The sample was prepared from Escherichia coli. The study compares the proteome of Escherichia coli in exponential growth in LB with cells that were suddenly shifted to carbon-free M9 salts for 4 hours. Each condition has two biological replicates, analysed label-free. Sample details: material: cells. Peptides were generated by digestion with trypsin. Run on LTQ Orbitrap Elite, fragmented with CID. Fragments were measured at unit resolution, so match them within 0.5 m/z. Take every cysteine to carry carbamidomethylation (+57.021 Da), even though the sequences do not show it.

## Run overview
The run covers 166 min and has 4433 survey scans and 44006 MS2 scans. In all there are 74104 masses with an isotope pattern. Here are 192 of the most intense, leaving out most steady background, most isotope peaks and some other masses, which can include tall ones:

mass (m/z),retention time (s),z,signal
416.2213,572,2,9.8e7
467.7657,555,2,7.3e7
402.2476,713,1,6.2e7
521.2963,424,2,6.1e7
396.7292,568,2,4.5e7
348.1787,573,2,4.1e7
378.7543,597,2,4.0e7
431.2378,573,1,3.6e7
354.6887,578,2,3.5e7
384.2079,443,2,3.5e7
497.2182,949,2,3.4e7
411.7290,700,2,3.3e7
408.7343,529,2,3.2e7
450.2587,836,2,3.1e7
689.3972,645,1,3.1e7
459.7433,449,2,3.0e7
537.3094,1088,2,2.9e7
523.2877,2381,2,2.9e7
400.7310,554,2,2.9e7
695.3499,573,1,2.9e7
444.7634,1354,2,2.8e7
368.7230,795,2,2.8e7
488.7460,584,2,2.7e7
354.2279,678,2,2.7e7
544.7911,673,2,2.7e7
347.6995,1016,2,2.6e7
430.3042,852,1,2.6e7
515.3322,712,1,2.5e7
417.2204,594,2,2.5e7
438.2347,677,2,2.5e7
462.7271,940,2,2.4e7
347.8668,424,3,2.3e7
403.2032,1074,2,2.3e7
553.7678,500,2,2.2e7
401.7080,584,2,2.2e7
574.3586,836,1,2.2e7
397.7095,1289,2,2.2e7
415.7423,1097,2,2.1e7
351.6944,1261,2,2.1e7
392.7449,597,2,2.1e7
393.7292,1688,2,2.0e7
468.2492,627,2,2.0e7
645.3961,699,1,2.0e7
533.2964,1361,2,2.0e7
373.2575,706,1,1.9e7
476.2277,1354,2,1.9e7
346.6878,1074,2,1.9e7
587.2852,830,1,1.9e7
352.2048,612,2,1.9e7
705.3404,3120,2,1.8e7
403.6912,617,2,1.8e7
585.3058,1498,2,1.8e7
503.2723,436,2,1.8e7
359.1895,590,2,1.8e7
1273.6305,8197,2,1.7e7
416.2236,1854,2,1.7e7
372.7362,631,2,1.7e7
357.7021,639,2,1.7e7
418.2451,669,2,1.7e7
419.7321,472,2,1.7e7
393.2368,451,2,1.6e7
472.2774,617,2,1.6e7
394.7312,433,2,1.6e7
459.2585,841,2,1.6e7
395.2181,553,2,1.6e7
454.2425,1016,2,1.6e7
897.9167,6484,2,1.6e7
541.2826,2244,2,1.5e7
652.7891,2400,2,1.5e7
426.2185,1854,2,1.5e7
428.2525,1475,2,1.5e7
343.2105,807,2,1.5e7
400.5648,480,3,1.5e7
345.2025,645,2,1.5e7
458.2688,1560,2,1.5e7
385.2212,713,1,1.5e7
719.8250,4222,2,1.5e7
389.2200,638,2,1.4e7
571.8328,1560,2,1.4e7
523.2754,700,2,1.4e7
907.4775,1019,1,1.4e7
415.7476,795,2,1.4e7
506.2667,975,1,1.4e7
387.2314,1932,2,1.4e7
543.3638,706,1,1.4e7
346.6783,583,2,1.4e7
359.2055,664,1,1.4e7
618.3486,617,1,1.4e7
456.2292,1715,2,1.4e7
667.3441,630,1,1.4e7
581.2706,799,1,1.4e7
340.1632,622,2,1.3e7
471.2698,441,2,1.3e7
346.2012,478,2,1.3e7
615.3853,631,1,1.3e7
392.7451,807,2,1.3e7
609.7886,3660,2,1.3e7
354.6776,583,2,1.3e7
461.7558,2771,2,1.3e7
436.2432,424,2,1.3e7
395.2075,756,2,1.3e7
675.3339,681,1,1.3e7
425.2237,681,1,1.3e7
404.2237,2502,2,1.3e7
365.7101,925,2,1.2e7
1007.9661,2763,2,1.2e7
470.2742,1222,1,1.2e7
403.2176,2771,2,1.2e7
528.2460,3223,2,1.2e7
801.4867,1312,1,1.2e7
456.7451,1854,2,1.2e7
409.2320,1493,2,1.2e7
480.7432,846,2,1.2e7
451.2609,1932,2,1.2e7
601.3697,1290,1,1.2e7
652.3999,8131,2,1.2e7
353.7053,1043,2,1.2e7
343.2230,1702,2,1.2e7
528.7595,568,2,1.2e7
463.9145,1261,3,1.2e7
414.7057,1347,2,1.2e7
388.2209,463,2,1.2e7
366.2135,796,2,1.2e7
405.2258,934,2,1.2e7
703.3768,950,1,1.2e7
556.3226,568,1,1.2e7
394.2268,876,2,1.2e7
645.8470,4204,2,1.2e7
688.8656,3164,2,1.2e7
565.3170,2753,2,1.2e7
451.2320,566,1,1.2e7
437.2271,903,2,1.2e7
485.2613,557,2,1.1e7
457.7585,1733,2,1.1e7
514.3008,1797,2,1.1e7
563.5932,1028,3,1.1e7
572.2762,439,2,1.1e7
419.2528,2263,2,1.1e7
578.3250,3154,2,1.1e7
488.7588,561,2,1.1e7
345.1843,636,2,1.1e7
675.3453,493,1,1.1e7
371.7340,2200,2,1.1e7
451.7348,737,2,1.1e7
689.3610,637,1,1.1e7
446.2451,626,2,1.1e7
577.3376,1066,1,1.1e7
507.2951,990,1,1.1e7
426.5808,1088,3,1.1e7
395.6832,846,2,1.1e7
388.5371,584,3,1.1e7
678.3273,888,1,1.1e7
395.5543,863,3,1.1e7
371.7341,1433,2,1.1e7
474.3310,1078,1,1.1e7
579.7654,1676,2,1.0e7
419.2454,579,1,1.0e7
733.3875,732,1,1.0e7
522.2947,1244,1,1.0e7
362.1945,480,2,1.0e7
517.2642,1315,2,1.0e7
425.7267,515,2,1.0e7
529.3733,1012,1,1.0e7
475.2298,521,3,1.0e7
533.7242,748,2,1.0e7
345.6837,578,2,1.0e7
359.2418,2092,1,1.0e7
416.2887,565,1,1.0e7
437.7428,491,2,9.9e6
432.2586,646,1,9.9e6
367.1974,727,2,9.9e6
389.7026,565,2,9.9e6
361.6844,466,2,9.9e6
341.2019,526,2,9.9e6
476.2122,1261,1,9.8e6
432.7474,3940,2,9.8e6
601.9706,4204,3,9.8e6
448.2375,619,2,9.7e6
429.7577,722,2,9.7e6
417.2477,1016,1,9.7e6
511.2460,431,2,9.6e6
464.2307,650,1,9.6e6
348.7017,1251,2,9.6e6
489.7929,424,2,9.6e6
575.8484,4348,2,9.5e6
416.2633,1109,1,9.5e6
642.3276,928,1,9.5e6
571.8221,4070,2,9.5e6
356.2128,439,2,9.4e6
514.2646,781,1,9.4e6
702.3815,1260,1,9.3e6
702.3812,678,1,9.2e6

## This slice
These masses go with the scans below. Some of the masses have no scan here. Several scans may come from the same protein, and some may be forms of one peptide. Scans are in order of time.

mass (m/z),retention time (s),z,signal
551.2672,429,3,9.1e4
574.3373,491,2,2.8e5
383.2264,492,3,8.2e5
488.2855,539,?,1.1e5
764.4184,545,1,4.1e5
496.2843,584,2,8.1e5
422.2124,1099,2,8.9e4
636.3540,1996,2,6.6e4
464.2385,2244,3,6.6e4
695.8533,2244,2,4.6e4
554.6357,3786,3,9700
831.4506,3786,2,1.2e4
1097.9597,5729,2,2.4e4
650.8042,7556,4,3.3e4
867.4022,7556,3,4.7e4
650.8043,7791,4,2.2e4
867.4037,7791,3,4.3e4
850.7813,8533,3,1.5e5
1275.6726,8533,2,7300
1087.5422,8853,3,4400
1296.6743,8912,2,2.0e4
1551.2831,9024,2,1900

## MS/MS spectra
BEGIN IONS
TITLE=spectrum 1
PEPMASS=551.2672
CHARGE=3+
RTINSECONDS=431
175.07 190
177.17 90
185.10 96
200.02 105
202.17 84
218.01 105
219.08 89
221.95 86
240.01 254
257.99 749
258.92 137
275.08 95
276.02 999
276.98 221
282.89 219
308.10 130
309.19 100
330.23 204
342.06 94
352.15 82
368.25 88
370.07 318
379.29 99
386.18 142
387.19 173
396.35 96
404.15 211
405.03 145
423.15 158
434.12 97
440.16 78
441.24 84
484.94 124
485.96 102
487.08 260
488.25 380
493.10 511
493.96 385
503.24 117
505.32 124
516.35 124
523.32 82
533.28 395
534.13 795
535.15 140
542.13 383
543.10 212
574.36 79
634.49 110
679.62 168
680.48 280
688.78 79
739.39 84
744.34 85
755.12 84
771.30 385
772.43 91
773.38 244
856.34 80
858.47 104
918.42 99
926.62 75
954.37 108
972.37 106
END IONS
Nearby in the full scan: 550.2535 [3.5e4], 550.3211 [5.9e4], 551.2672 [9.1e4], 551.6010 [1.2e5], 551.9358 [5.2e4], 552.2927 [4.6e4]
Matches: {"EGNSAGKETSAKSEEK": "90%"}
Source protein: Dihydrolipoyllysine-residue succinyltransferase component of 2-oxoglutarate dehydrogenase complex (sucB, P0AFG7)
Matched peaks:
mz,ion
276.02,y2
370.07,b4-H2O
773.38,b8
856.34,b9-H2O
688.78,b14²⁺
440.16,y8²⁺

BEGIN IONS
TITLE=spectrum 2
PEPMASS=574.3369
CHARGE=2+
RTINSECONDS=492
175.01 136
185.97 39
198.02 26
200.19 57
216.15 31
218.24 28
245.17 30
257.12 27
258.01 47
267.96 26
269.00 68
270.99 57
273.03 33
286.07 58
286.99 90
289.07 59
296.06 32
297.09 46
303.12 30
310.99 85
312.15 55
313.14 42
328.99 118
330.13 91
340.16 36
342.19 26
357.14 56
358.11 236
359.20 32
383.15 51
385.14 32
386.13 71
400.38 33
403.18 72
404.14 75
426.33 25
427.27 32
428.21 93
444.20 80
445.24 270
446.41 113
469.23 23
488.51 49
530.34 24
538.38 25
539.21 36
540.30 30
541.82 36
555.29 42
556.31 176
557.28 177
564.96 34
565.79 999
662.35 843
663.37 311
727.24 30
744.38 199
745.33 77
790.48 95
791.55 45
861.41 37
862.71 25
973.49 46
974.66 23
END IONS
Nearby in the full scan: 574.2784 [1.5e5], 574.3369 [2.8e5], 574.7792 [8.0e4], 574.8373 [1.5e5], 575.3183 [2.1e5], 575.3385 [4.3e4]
Matches: {"ATNAKPVYKR": "99%"}
Source protein: Uridylate kinase (pyrH, P0A7F1)
Matched peaks:
mz,ion
662.35,y5
663.37,y5 isotope
358.11,b4
175.01,y1
790.48,y6
286.99,b3
269.00,b3-H2O
973.49,b9
791.55,y6 isotope
555.29,a6
861.41,y7
340.16,b4-H2O
359.20,b4 isotope
303.12,y2
469.23,b5-NH3
974.66,b9 isotope

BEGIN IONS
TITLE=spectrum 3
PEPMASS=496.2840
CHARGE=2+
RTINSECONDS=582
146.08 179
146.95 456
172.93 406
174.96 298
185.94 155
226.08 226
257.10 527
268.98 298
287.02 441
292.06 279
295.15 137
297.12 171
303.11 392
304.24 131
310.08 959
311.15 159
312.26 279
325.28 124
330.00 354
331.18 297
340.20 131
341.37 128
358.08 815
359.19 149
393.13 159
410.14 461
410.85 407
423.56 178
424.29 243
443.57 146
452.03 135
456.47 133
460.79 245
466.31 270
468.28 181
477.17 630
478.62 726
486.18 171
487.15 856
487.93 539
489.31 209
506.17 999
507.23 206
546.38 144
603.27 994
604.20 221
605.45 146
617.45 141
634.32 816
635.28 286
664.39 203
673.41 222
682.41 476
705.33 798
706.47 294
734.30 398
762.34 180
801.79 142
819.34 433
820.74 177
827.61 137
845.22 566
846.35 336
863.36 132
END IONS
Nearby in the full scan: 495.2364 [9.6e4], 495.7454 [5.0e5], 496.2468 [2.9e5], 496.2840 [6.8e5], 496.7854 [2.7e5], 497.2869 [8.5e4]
Compared with scan 2, the neutral mass is about 156.11 Da lighter. Shared peaks include scan 2's b3 and b4. Shifted by that mass: that scan's y2 to 146.95 (y1 here), y5 to 506.17 (y4 here), y6 to 634.32 (y5 here), y7 to 705.33 (y6 here).
Matches: {"ATNAKPVYK": "99%"}
Source protein: Uridylate kinase (pyrH, P0A7F1)
Matched peaks:
mz,ion
506.17,y4
310.08,y2
487.15,prec-H2O²⁺
634.32,y5
358.08,b4
705.33,y6
845.22,b8
682.41,b7
410.14,y7²⁺
146.95,y1
287.02,b3
819.34,y7
172.93,b2
846.35,b8 isotope
268.98,b3-H2O
706.47,y6 isotope
635.28,y5 isotope
292.06,y2-H2O or b6²⁺
460.79,y8²⁺
507.23,y4 isotope
486.18,b5
359.19,b4 isotope

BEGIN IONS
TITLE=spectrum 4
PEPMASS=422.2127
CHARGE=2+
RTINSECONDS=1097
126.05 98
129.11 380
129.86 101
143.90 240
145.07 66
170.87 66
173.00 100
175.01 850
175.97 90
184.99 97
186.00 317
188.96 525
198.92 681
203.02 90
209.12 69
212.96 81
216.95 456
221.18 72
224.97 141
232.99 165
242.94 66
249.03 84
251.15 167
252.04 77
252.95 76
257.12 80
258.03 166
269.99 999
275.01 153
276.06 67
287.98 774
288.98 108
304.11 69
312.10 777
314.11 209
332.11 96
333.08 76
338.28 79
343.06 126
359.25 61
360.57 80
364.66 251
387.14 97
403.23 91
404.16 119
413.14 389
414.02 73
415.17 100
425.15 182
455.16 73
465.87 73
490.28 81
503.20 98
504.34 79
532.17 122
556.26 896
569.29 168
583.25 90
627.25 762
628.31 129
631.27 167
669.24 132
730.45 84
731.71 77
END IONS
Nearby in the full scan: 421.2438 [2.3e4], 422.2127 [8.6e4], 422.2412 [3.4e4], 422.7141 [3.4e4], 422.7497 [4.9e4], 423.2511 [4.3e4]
Matches: {"DTAMLHR": "99%"}
Source protein: Uncharacterized tRNA/rRNA methyltransferase LasT (lasT, P37005)
Matched peaks:
mz,ion
269.99,b3-H2O
556.26,y4
175.01,y1
312.10,y2
287.98,b3
627.25,y5
198.92,b2-H2O
188.96,a2
216.95,b2
413.14,prec-H2O²⁺
364.66,y6²⁺
314.11,y5²⁺
425.15,y3
669.24,b6
628.31,y5 isotope
532.17,b5

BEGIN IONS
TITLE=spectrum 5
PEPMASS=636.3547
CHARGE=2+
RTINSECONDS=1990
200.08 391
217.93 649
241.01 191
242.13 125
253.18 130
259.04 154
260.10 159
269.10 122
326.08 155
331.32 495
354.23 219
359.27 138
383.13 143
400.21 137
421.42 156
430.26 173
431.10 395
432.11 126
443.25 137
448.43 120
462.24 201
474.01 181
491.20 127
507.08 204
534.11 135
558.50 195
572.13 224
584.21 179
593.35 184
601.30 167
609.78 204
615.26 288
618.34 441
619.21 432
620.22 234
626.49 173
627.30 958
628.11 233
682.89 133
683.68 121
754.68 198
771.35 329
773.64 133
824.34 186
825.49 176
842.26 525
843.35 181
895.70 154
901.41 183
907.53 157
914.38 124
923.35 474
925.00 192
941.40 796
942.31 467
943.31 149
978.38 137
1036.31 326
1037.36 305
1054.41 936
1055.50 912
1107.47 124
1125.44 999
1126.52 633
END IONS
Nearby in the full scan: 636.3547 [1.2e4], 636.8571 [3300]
Matches: {"EEIERGQVLAK": "99%"}
Source protein: Elongation factor Tu (tufA, P0A6N3)
Matched peaks:
mz,ion
1125.44,b10
627.30,prec-H2O²⁺
1054.41,b9
941.40,b8
217.93,y2
1126.52,b10 isotope
842.26,b7
923.35,b8-H2O
942.31,b8 isotope
200.08,y2-H2O
771.35,y7
615.26,y6
241.01,b2-H2O
824.34,b7-H2O
843.35,b7 isotope
430.26,y4
259.04,b2
1107.47,b10-H2O

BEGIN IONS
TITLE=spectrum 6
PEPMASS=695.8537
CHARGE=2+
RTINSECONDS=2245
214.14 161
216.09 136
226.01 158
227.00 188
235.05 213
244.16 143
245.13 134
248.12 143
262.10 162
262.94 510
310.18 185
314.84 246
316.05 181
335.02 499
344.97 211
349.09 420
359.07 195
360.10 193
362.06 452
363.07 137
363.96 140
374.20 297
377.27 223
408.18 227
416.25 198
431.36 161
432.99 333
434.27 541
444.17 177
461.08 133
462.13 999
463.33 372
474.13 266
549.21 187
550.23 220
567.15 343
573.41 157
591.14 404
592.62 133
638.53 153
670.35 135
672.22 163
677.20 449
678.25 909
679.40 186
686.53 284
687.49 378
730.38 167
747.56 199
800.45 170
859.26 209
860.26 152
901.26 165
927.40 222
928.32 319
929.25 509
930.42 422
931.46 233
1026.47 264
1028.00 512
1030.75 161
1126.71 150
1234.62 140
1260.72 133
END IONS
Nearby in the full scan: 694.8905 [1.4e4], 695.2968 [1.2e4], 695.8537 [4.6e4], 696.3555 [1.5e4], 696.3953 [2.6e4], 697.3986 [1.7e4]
Matches: {"VNTEAERELSSR": "99%"}
Source protein: Thioredoxin 2 (trxC, P0AGG6)
Matched peaks:
mz,ion
462.13,y4
929.25,b8
349.09,y3
591.14,y5
374.20,y6²⁺
474.13,y8²⁺
859.26,y7-NH3
444.17,b4 or y4-H2O
901.26,a8
262.10,y2

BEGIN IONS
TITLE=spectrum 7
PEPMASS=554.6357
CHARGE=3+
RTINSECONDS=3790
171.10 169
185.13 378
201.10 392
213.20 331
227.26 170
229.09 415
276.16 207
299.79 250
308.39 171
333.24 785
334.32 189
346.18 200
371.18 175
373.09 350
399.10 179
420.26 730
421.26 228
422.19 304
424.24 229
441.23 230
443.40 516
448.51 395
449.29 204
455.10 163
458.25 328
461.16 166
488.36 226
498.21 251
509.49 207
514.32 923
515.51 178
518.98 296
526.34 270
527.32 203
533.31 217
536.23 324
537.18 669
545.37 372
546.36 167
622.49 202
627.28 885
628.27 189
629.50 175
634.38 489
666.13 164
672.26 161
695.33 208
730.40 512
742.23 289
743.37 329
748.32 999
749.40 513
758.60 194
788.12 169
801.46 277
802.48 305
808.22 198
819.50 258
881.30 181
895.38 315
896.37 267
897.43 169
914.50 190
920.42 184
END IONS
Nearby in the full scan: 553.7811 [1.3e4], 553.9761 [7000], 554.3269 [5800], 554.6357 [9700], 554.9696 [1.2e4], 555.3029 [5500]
Matches: {"RTNAALDTANTISSVK": "99%"}
Source protein: Chaperone protein HscA (hscA, P0A6Z2)
Matched peaks:
mz,ion
748.32,y7
514.32,b5
627.28,b6
333.24,y3
420.26,y4
443.40,b4
749.40,y7 isotope
634.38,y6
422.19,b8²⁺
742.23,b7
819.50,y8
421.26,y4 isotope
533.31,y5
758.60,b15²⁺
914.50,b9
628.27,b6 isotope
920.42,y9
515.51,b5 isotope
461.16,y9²⁺

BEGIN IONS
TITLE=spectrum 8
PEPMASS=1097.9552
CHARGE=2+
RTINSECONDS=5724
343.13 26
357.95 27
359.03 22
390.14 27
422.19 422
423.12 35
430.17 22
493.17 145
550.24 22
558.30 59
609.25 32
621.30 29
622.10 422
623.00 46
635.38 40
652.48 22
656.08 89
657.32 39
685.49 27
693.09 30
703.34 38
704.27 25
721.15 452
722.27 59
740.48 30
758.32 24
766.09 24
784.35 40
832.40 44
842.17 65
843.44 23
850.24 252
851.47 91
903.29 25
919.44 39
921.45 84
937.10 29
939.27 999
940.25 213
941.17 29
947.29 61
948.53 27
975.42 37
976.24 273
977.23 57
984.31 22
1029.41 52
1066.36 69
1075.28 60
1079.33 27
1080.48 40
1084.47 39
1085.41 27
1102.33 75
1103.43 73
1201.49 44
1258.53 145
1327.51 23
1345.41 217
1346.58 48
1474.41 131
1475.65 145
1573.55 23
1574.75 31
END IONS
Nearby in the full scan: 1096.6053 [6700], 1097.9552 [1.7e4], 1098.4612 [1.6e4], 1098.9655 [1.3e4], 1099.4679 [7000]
Matches: {"(pyro)-QYM(ox)AEVESGVYPGEEHSFH": "90%"}
Source protein: 3-methyl-2-oxobutanoate hydroxymethyltransferase (panB, P31057)
Matched peaks:
mz,ion
939.27,y8
721.15,b6
422.19,b3
622.10,b5
976.24,b9-H2O
850.24,b7
1345.41,y12
940.25,y8 isotope
493.17,b4
1258.53,y11
1474.41,y13
656.08,y5
921.45,y8-H2O
1102.33,y9
842.17,y7
1075.28,b10-H2O
722.27,b6 isotope
1346.58,y12 isotope
623.00,b5 isotope
1201.49,y10
832.40,b7-H2O
1084.47,y9-H2O
703.34,b6-H2O
423.12,b3 isotope
693.09,a6
937.10,b8
390.14,y3
1085.41,y9-H2O isotope
1573.55,y14
1327.51,y12-H2O

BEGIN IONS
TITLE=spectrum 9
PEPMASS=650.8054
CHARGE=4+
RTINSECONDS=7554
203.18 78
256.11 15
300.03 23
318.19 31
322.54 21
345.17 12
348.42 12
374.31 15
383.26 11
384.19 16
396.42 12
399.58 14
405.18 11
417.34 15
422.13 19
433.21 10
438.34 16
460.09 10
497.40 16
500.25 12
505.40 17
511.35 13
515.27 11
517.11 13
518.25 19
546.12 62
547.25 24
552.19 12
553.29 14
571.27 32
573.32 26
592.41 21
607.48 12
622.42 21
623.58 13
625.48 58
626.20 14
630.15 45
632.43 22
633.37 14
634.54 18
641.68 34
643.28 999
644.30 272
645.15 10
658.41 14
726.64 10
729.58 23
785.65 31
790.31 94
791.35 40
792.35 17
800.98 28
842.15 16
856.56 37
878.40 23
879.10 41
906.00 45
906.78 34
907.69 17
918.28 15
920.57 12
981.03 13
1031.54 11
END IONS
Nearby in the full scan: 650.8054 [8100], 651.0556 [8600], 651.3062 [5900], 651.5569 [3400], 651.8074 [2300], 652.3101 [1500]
Matches: {"TTDVTGTIELPEGVEMVM(ox)PGDNIK plus a potassium ion in place of a proton (+37.956 Da), site not determined": "40%"}
Source protein: Elongation factor Tu (tufA, P0A6N3), if the peptide is right
Matched peaks:
mz,ion
643.28,y6
644.30,y6 isotope
790.31,y7
203.18,b2
546.12,y5
906.00,b17²⁺
791.35,y7 isotope
856.56,b16²⁺
318.19,b3
300.03,b3-H2O

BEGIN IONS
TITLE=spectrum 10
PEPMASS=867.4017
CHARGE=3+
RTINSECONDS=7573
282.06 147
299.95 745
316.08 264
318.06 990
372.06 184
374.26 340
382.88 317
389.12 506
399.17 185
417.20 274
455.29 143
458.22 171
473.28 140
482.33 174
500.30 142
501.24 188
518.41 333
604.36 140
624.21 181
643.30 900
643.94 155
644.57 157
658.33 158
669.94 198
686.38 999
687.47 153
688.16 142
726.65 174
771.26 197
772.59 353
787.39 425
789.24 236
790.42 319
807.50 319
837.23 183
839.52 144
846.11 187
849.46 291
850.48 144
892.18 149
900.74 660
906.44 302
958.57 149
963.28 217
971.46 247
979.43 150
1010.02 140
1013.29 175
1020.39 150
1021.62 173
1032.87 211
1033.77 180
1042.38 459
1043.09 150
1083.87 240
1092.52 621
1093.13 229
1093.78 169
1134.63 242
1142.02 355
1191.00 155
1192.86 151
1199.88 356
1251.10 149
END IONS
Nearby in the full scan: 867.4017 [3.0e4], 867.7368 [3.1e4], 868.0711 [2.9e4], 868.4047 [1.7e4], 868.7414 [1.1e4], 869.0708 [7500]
Matches: {"TTDVTGTIELPEGVEMVM(ox)PGDNIK with a calcium ion in place of two protons (+37.947 Da) (unlocalised)": "80%", "TTDVTGTIELPEGVEM(ox)VMPGDNIK with a calcium ion in place of two protons (+37.947 Da) (unlocalised)": "10%"}
Source protein: Elongation factor Tu (tufA, P0A6N3)
Matched peaks for the leading candidate:
mz,ion
318.06,b3
643.30,y6
1092.52,y20²⁺
1042.38,y19²⁺
1199.88,y22²⁺
1142.02,y21²⁺
374.26,y3
790.42,y7
417.20,b4
963.28,y17²⁺
399.17,b4-H2O
643.94,y11²⁺
1020.39,y9
979.43,b18²⁺
500.30,b5-H2O

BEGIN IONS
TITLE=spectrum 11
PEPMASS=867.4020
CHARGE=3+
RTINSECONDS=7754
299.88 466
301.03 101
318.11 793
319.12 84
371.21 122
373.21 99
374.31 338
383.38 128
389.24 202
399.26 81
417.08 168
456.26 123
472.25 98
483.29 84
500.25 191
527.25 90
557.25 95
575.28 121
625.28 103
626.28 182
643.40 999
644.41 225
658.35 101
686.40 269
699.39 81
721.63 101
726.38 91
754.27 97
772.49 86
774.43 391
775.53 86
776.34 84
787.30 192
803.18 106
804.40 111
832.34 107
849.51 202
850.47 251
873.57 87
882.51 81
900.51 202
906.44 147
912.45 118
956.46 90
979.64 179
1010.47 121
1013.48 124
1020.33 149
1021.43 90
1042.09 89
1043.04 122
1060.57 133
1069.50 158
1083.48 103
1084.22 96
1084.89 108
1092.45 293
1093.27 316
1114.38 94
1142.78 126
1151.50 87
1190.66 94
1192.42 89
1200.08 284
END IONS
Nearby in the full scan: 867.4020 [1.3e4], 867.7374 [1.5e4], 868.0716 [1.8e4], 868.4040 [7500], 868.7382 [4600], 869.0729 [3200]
Matches: unidentified

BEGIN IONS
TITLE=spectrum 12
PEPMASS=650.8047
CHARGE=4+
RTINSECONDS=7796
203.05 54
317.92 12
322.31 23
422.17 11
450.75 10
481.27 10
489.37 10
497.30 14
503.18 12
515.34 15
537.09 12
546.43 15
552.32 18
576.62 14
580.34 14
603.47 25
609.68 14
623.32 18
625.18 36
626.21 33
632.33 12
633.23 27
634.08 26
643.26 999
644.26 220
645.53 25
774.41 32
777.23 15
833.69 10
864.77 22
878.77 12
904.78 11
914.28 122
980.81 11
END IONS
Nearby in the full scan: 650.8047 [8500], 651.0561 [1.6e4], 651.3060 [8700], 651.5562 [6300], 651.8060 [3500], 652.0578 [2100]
Matches: {"TTDVTGTIELPEGVEM(ox)VMPGDNIK + a calcium ion in place of two protons (+37.947 Da) (site open)": "40%"}
Source protein: Elongation factor Tu (tufA, P0A6N3), if the peptide is right
Matched peaks:
mz,ion
643.26,y6
644.26,y6 isotope
914.28,b17²⁺
203.05,b2
774.41,y7
322.31,y6²⁺
864.77,b16²⁺

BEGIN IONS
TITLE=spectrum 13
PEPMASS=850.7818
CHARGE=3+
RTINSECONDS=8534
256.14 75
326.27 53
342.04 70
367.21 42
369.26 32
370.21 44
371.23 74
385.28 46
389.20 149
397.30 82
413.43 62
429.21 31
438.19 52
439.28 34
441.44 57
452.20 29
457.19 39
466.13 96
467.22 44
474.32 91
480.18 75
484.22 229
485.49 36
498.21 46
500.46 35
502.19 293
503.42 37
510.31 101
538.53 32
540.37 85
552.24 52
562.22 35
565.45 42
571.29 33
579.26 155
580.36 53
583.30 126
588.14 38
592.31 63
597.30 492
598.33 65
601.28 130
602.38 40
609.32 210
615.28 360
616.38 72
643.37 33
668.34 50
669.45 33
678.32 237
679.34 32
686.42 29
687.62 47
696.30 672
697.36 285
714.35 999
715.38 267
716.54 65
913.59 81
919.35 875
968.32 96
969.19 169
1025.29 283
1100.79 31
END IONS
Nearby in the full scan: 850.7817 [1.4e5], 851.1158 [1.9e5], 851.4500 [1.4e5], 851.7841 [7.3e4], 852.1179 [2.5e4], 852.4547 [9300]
Matches: {"SSVDILVPDLPESVADATVATWHK": "90%"}
Source protein: Dihydrolipoyllysine-residue succinyltransferase component of 2-oxoglutarate dehydrogenase complex (sucB, P0AFG7)
Matched peaks:
mz,ion
714.35,b7
919.35,y17²⁺
696.30,b7-H2O
597.30,b6-H2O
615.28,b6
502.19,b5
697.36,b7-H2O isotope
1025.29,y19²⁺
715.38,b7 isotope
484.22,b5-H2O
389.20,b4
968.32,y18²⁺
913.59,y8
256.14,b3-H2O
616.38,b6 isotope
598.33,b6-H2O isotope
457.19,y8²⁺
643.37,y12²⁺
571.29,y4
452.20,y3-H2O

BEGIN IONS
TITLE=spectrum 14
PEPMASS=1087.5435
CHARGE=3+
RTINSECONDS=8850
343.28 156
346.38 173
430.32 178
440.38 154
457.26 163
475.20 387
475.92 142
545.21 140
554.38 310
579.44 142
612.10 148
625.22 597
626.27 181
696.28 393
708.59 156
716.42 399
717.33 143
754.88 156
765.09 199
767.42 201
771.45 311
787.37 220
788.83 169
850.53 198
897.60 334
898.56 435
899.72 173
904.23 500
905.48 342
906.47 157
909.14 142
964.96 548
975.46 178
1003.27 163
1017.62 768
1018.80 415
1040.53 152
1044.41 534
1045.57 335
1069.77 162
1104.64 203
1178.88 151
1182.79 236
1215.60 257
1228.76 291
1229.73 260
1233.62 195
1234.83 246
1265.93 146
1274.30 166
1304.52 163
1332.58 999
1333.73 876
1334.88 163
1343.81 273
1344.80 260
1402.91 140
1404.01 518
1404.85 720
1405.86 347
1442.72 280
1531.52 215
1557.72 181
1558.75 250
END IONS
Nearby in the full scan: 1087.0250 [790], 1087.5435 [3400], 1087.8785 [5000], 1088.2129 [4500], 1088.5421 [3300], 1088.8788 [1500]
Matches: {"(pyro)-QVIDDAAAHLSEVAQGDDVDAIEQAIKNVDK": "99%"}
Source protein: Chaperone protein HscA (hscA, P0A6Z2)
Matched peaks:
mz,ion
1332.58,b13
1333.73,b13 isotope
625.22,b6
964.96,y18²⁺
1044.41,y9
904.23,b9
716.42,y6
696.28,b7
475.20,y4
1045.57,y9 isotope
554.38,b5
1228.76,y11 or b24-H2O²⁺
1442.72,y13
1343.81,y12
1344.80,y12 isotope
1215.60,b12-H2O
787.37,y7
1531.52,b15
1104.64,b11
767.42,b8
1233.62,b12
1557.72,y14 or b30²⁺
626.27,b6 isotope
1274.30,y24-H2O²⁺
1304.52,a13
457.26,y4-H2O
1178.88,y22²⁺
717.33,y6 isotope
579.44,y10²⁺

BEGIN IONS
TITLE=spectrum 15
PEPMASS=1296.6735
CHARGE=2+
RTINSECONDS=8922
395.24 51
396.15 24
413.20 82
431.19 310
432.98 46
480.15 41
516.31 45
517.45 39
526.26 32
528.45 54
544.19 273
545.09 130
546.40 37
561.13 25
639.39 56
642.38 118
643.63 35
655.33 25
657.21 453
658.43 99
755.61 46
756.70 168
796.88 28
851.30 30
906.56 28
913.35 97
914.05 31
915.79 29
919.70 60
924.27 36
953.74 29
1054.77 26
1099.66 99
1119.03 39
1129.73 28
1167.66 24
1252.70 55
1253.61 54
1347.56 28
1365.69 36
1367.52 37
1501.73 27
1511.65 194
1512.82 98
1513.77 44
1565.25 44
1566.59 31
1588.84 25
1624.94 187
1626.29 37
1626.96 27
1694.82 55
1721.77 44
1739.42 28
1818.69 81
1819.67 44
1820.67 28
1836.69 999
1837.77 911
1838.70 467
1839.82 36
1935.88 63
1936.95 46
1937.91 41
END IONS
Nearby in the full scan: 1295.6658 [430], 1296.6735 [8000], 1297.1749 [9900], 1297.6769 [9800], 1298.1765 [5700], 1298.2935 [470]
Relative to scan 13, the neutral mass is about 42.01 Da heavier. Shared peaks include that scan's y8. Moved by the same mass: scan 13's b4 to 431.19, b5 to 544.19, b6 to 657.21.
Matches: {"(ac)-SSVDILVPDLPESVADATVATWHK": "99%"}
Source protein: Dihydrolipoyllysine-residue succinyltransferase component of 2-oxoglutarate dehydrogenase complex (sucB, P0AFG7)
Matched peaks:
mz,ion
1836.69,y17
1837.77,y17 isotope
657.21,b6
431.19,b4
544.19,b5
1511.65,y14
1624.94,y15
756.70,y14²⁺ or b7
545.09,b5 isotope
642.38,y5
1099.66,y10
1512.82,y14 isotope
913.35,y8
413.20,b4-H2O
1818.69,y17-H2O
1935.88,y18
639.39,b6-H2O
1936.95,y18 isotope
516.31,a5
1819.67,y17-H2O isotope
1721.77,y16-H2O
526.26,b5-H2O

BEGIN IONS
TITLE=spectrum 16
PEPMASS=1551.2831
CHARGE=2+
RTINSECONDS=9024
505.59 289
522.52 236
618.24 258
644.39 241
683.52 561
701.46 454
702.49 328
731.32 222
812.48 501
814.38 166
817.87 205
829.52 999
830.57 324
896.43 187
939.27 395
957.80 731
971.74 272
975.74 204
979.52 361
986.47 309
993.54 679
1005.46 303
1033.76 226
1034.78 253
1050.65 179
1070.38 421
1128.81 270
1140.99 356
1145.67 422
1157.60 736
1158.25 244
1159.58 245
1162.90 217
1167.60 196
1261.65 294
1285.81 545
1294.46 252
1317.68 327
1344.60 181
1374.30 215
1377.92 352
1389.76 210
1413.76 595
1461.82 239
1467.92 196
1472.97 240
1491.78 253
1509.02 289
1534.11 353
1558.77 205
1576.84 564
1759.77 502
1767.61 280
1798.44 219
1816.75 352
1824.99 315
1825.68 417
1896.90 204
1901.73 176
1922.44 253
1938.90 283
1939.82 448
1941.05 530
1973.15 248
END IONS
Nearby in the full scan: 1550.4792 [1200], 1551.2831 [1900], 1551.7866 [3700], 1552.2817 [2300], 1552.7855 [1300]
Matches: {"QTLYQLMDGLNTFYQQSLQQPVATSAR": "99%"}
Source protein: DNA primase (dnaG, P0ABS6)
Matched peaks:
mz,ion
829.52,y8
1157.60,y11
957.80,y9
993.54,b8
1413.76,y13
1576.84,y14
1285.81,y12
701.46,y7
1145.67,b10-H2O
1070.38,y10
1816.75,b15
830.57,y8 isotope
1824.99,y16
1938.90,y17
1558.77,y14-H2O
1050.65,b9

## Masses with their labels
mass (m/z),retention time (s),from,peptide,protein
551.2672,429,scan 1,EGNSAGKETSAKSEEK,sucB
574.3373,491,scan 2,ATNAKPVYKR,pyrH
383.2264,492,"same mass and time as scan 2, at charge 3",ATNAKPVYKR,pyrH
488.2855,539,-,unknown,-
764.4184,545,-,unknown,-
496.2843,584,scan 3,ATNAKPVYK,pyrH
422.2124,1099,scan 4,DTAMLHR,lasT
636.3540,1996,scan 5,EEIERGQVLAK,tufA
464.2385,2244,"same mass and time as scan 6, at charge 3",VNTEAERELSSR,trxC
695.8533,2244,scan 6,VNTEAERELSSR,trxC
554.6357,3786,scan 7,RTNAALDTANTISSVK,hscA
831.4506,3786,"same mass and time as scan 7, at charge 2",RTNAALDTANTISSVK,hscA
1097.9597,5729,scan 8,(pyro)-QYM(ox)AEVESGVYPGEEHSFH,panB
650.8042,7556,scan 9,TTDVTGTIELPEGVEMVM(ox)PGDNIK + a potassium ion in place of a proton (+37.956 Da) (site open) (only a guess),"tufA, if the peptide is right"
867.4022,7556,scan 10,TTDVTGTIELPEGVEMVM(ox)PGDNIK with a calcium ion in place of two protons (+37.947 Da); the site is not settled (site uncertain),tufA
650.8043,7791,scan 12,TTDVTGTIELPEGVEM(ox)VMPGDNIK + a calcium ion in place of two protons (+37.947 Da) (site open) (only a guess),"tufA, if the peptide is right"
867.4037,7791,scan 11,unknown,-
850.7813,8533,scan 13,SSVDILVPDLPESVADATVATWHK,sucB
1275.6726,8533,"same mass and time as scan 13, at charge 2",SSVDILVPDLPESVADATVATWHK,sucB
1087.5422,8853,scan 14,(pyro)-QVIDDAAAHLSEVAQGDDVDAIEQAIKNVDK,hscA
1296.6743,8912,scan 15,(ac)-SSVDILVPDLPESVADATVATWHK,sucB
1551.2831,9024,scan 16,QTLYQLMDGLNTFYQQSLQQPVATSAR,dnaG

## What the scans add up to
- Scans 1, 13 and 15: 2 peptides of Dihydrolipoyllysine-residue succinyltransferase component of 2-oxoglutarate dehydrogenase complex (sucB, P0AFG7). These scans cover residues 2-25 and 79-94 of its 405 residues.
- Scans 2 and 3: 2 peptides of Uridylate kinase (pyrH, P0A7F1). These scans cover residues 2-11 of its 241 residues.
- Scans 5 and 10: 2 peptides of Elongation factor Tu (tufA, P0A6N3). These scans cover residues 285-295 and 335-358 of its 394 residues. Scans 9 and 12 may belong here too.
- Scans 7 and 14: 2 peptides of Chaperone protein HscA (hscA, P0A6Z2). These scans cover residues 71-86 and 560-590 of its 616 residues.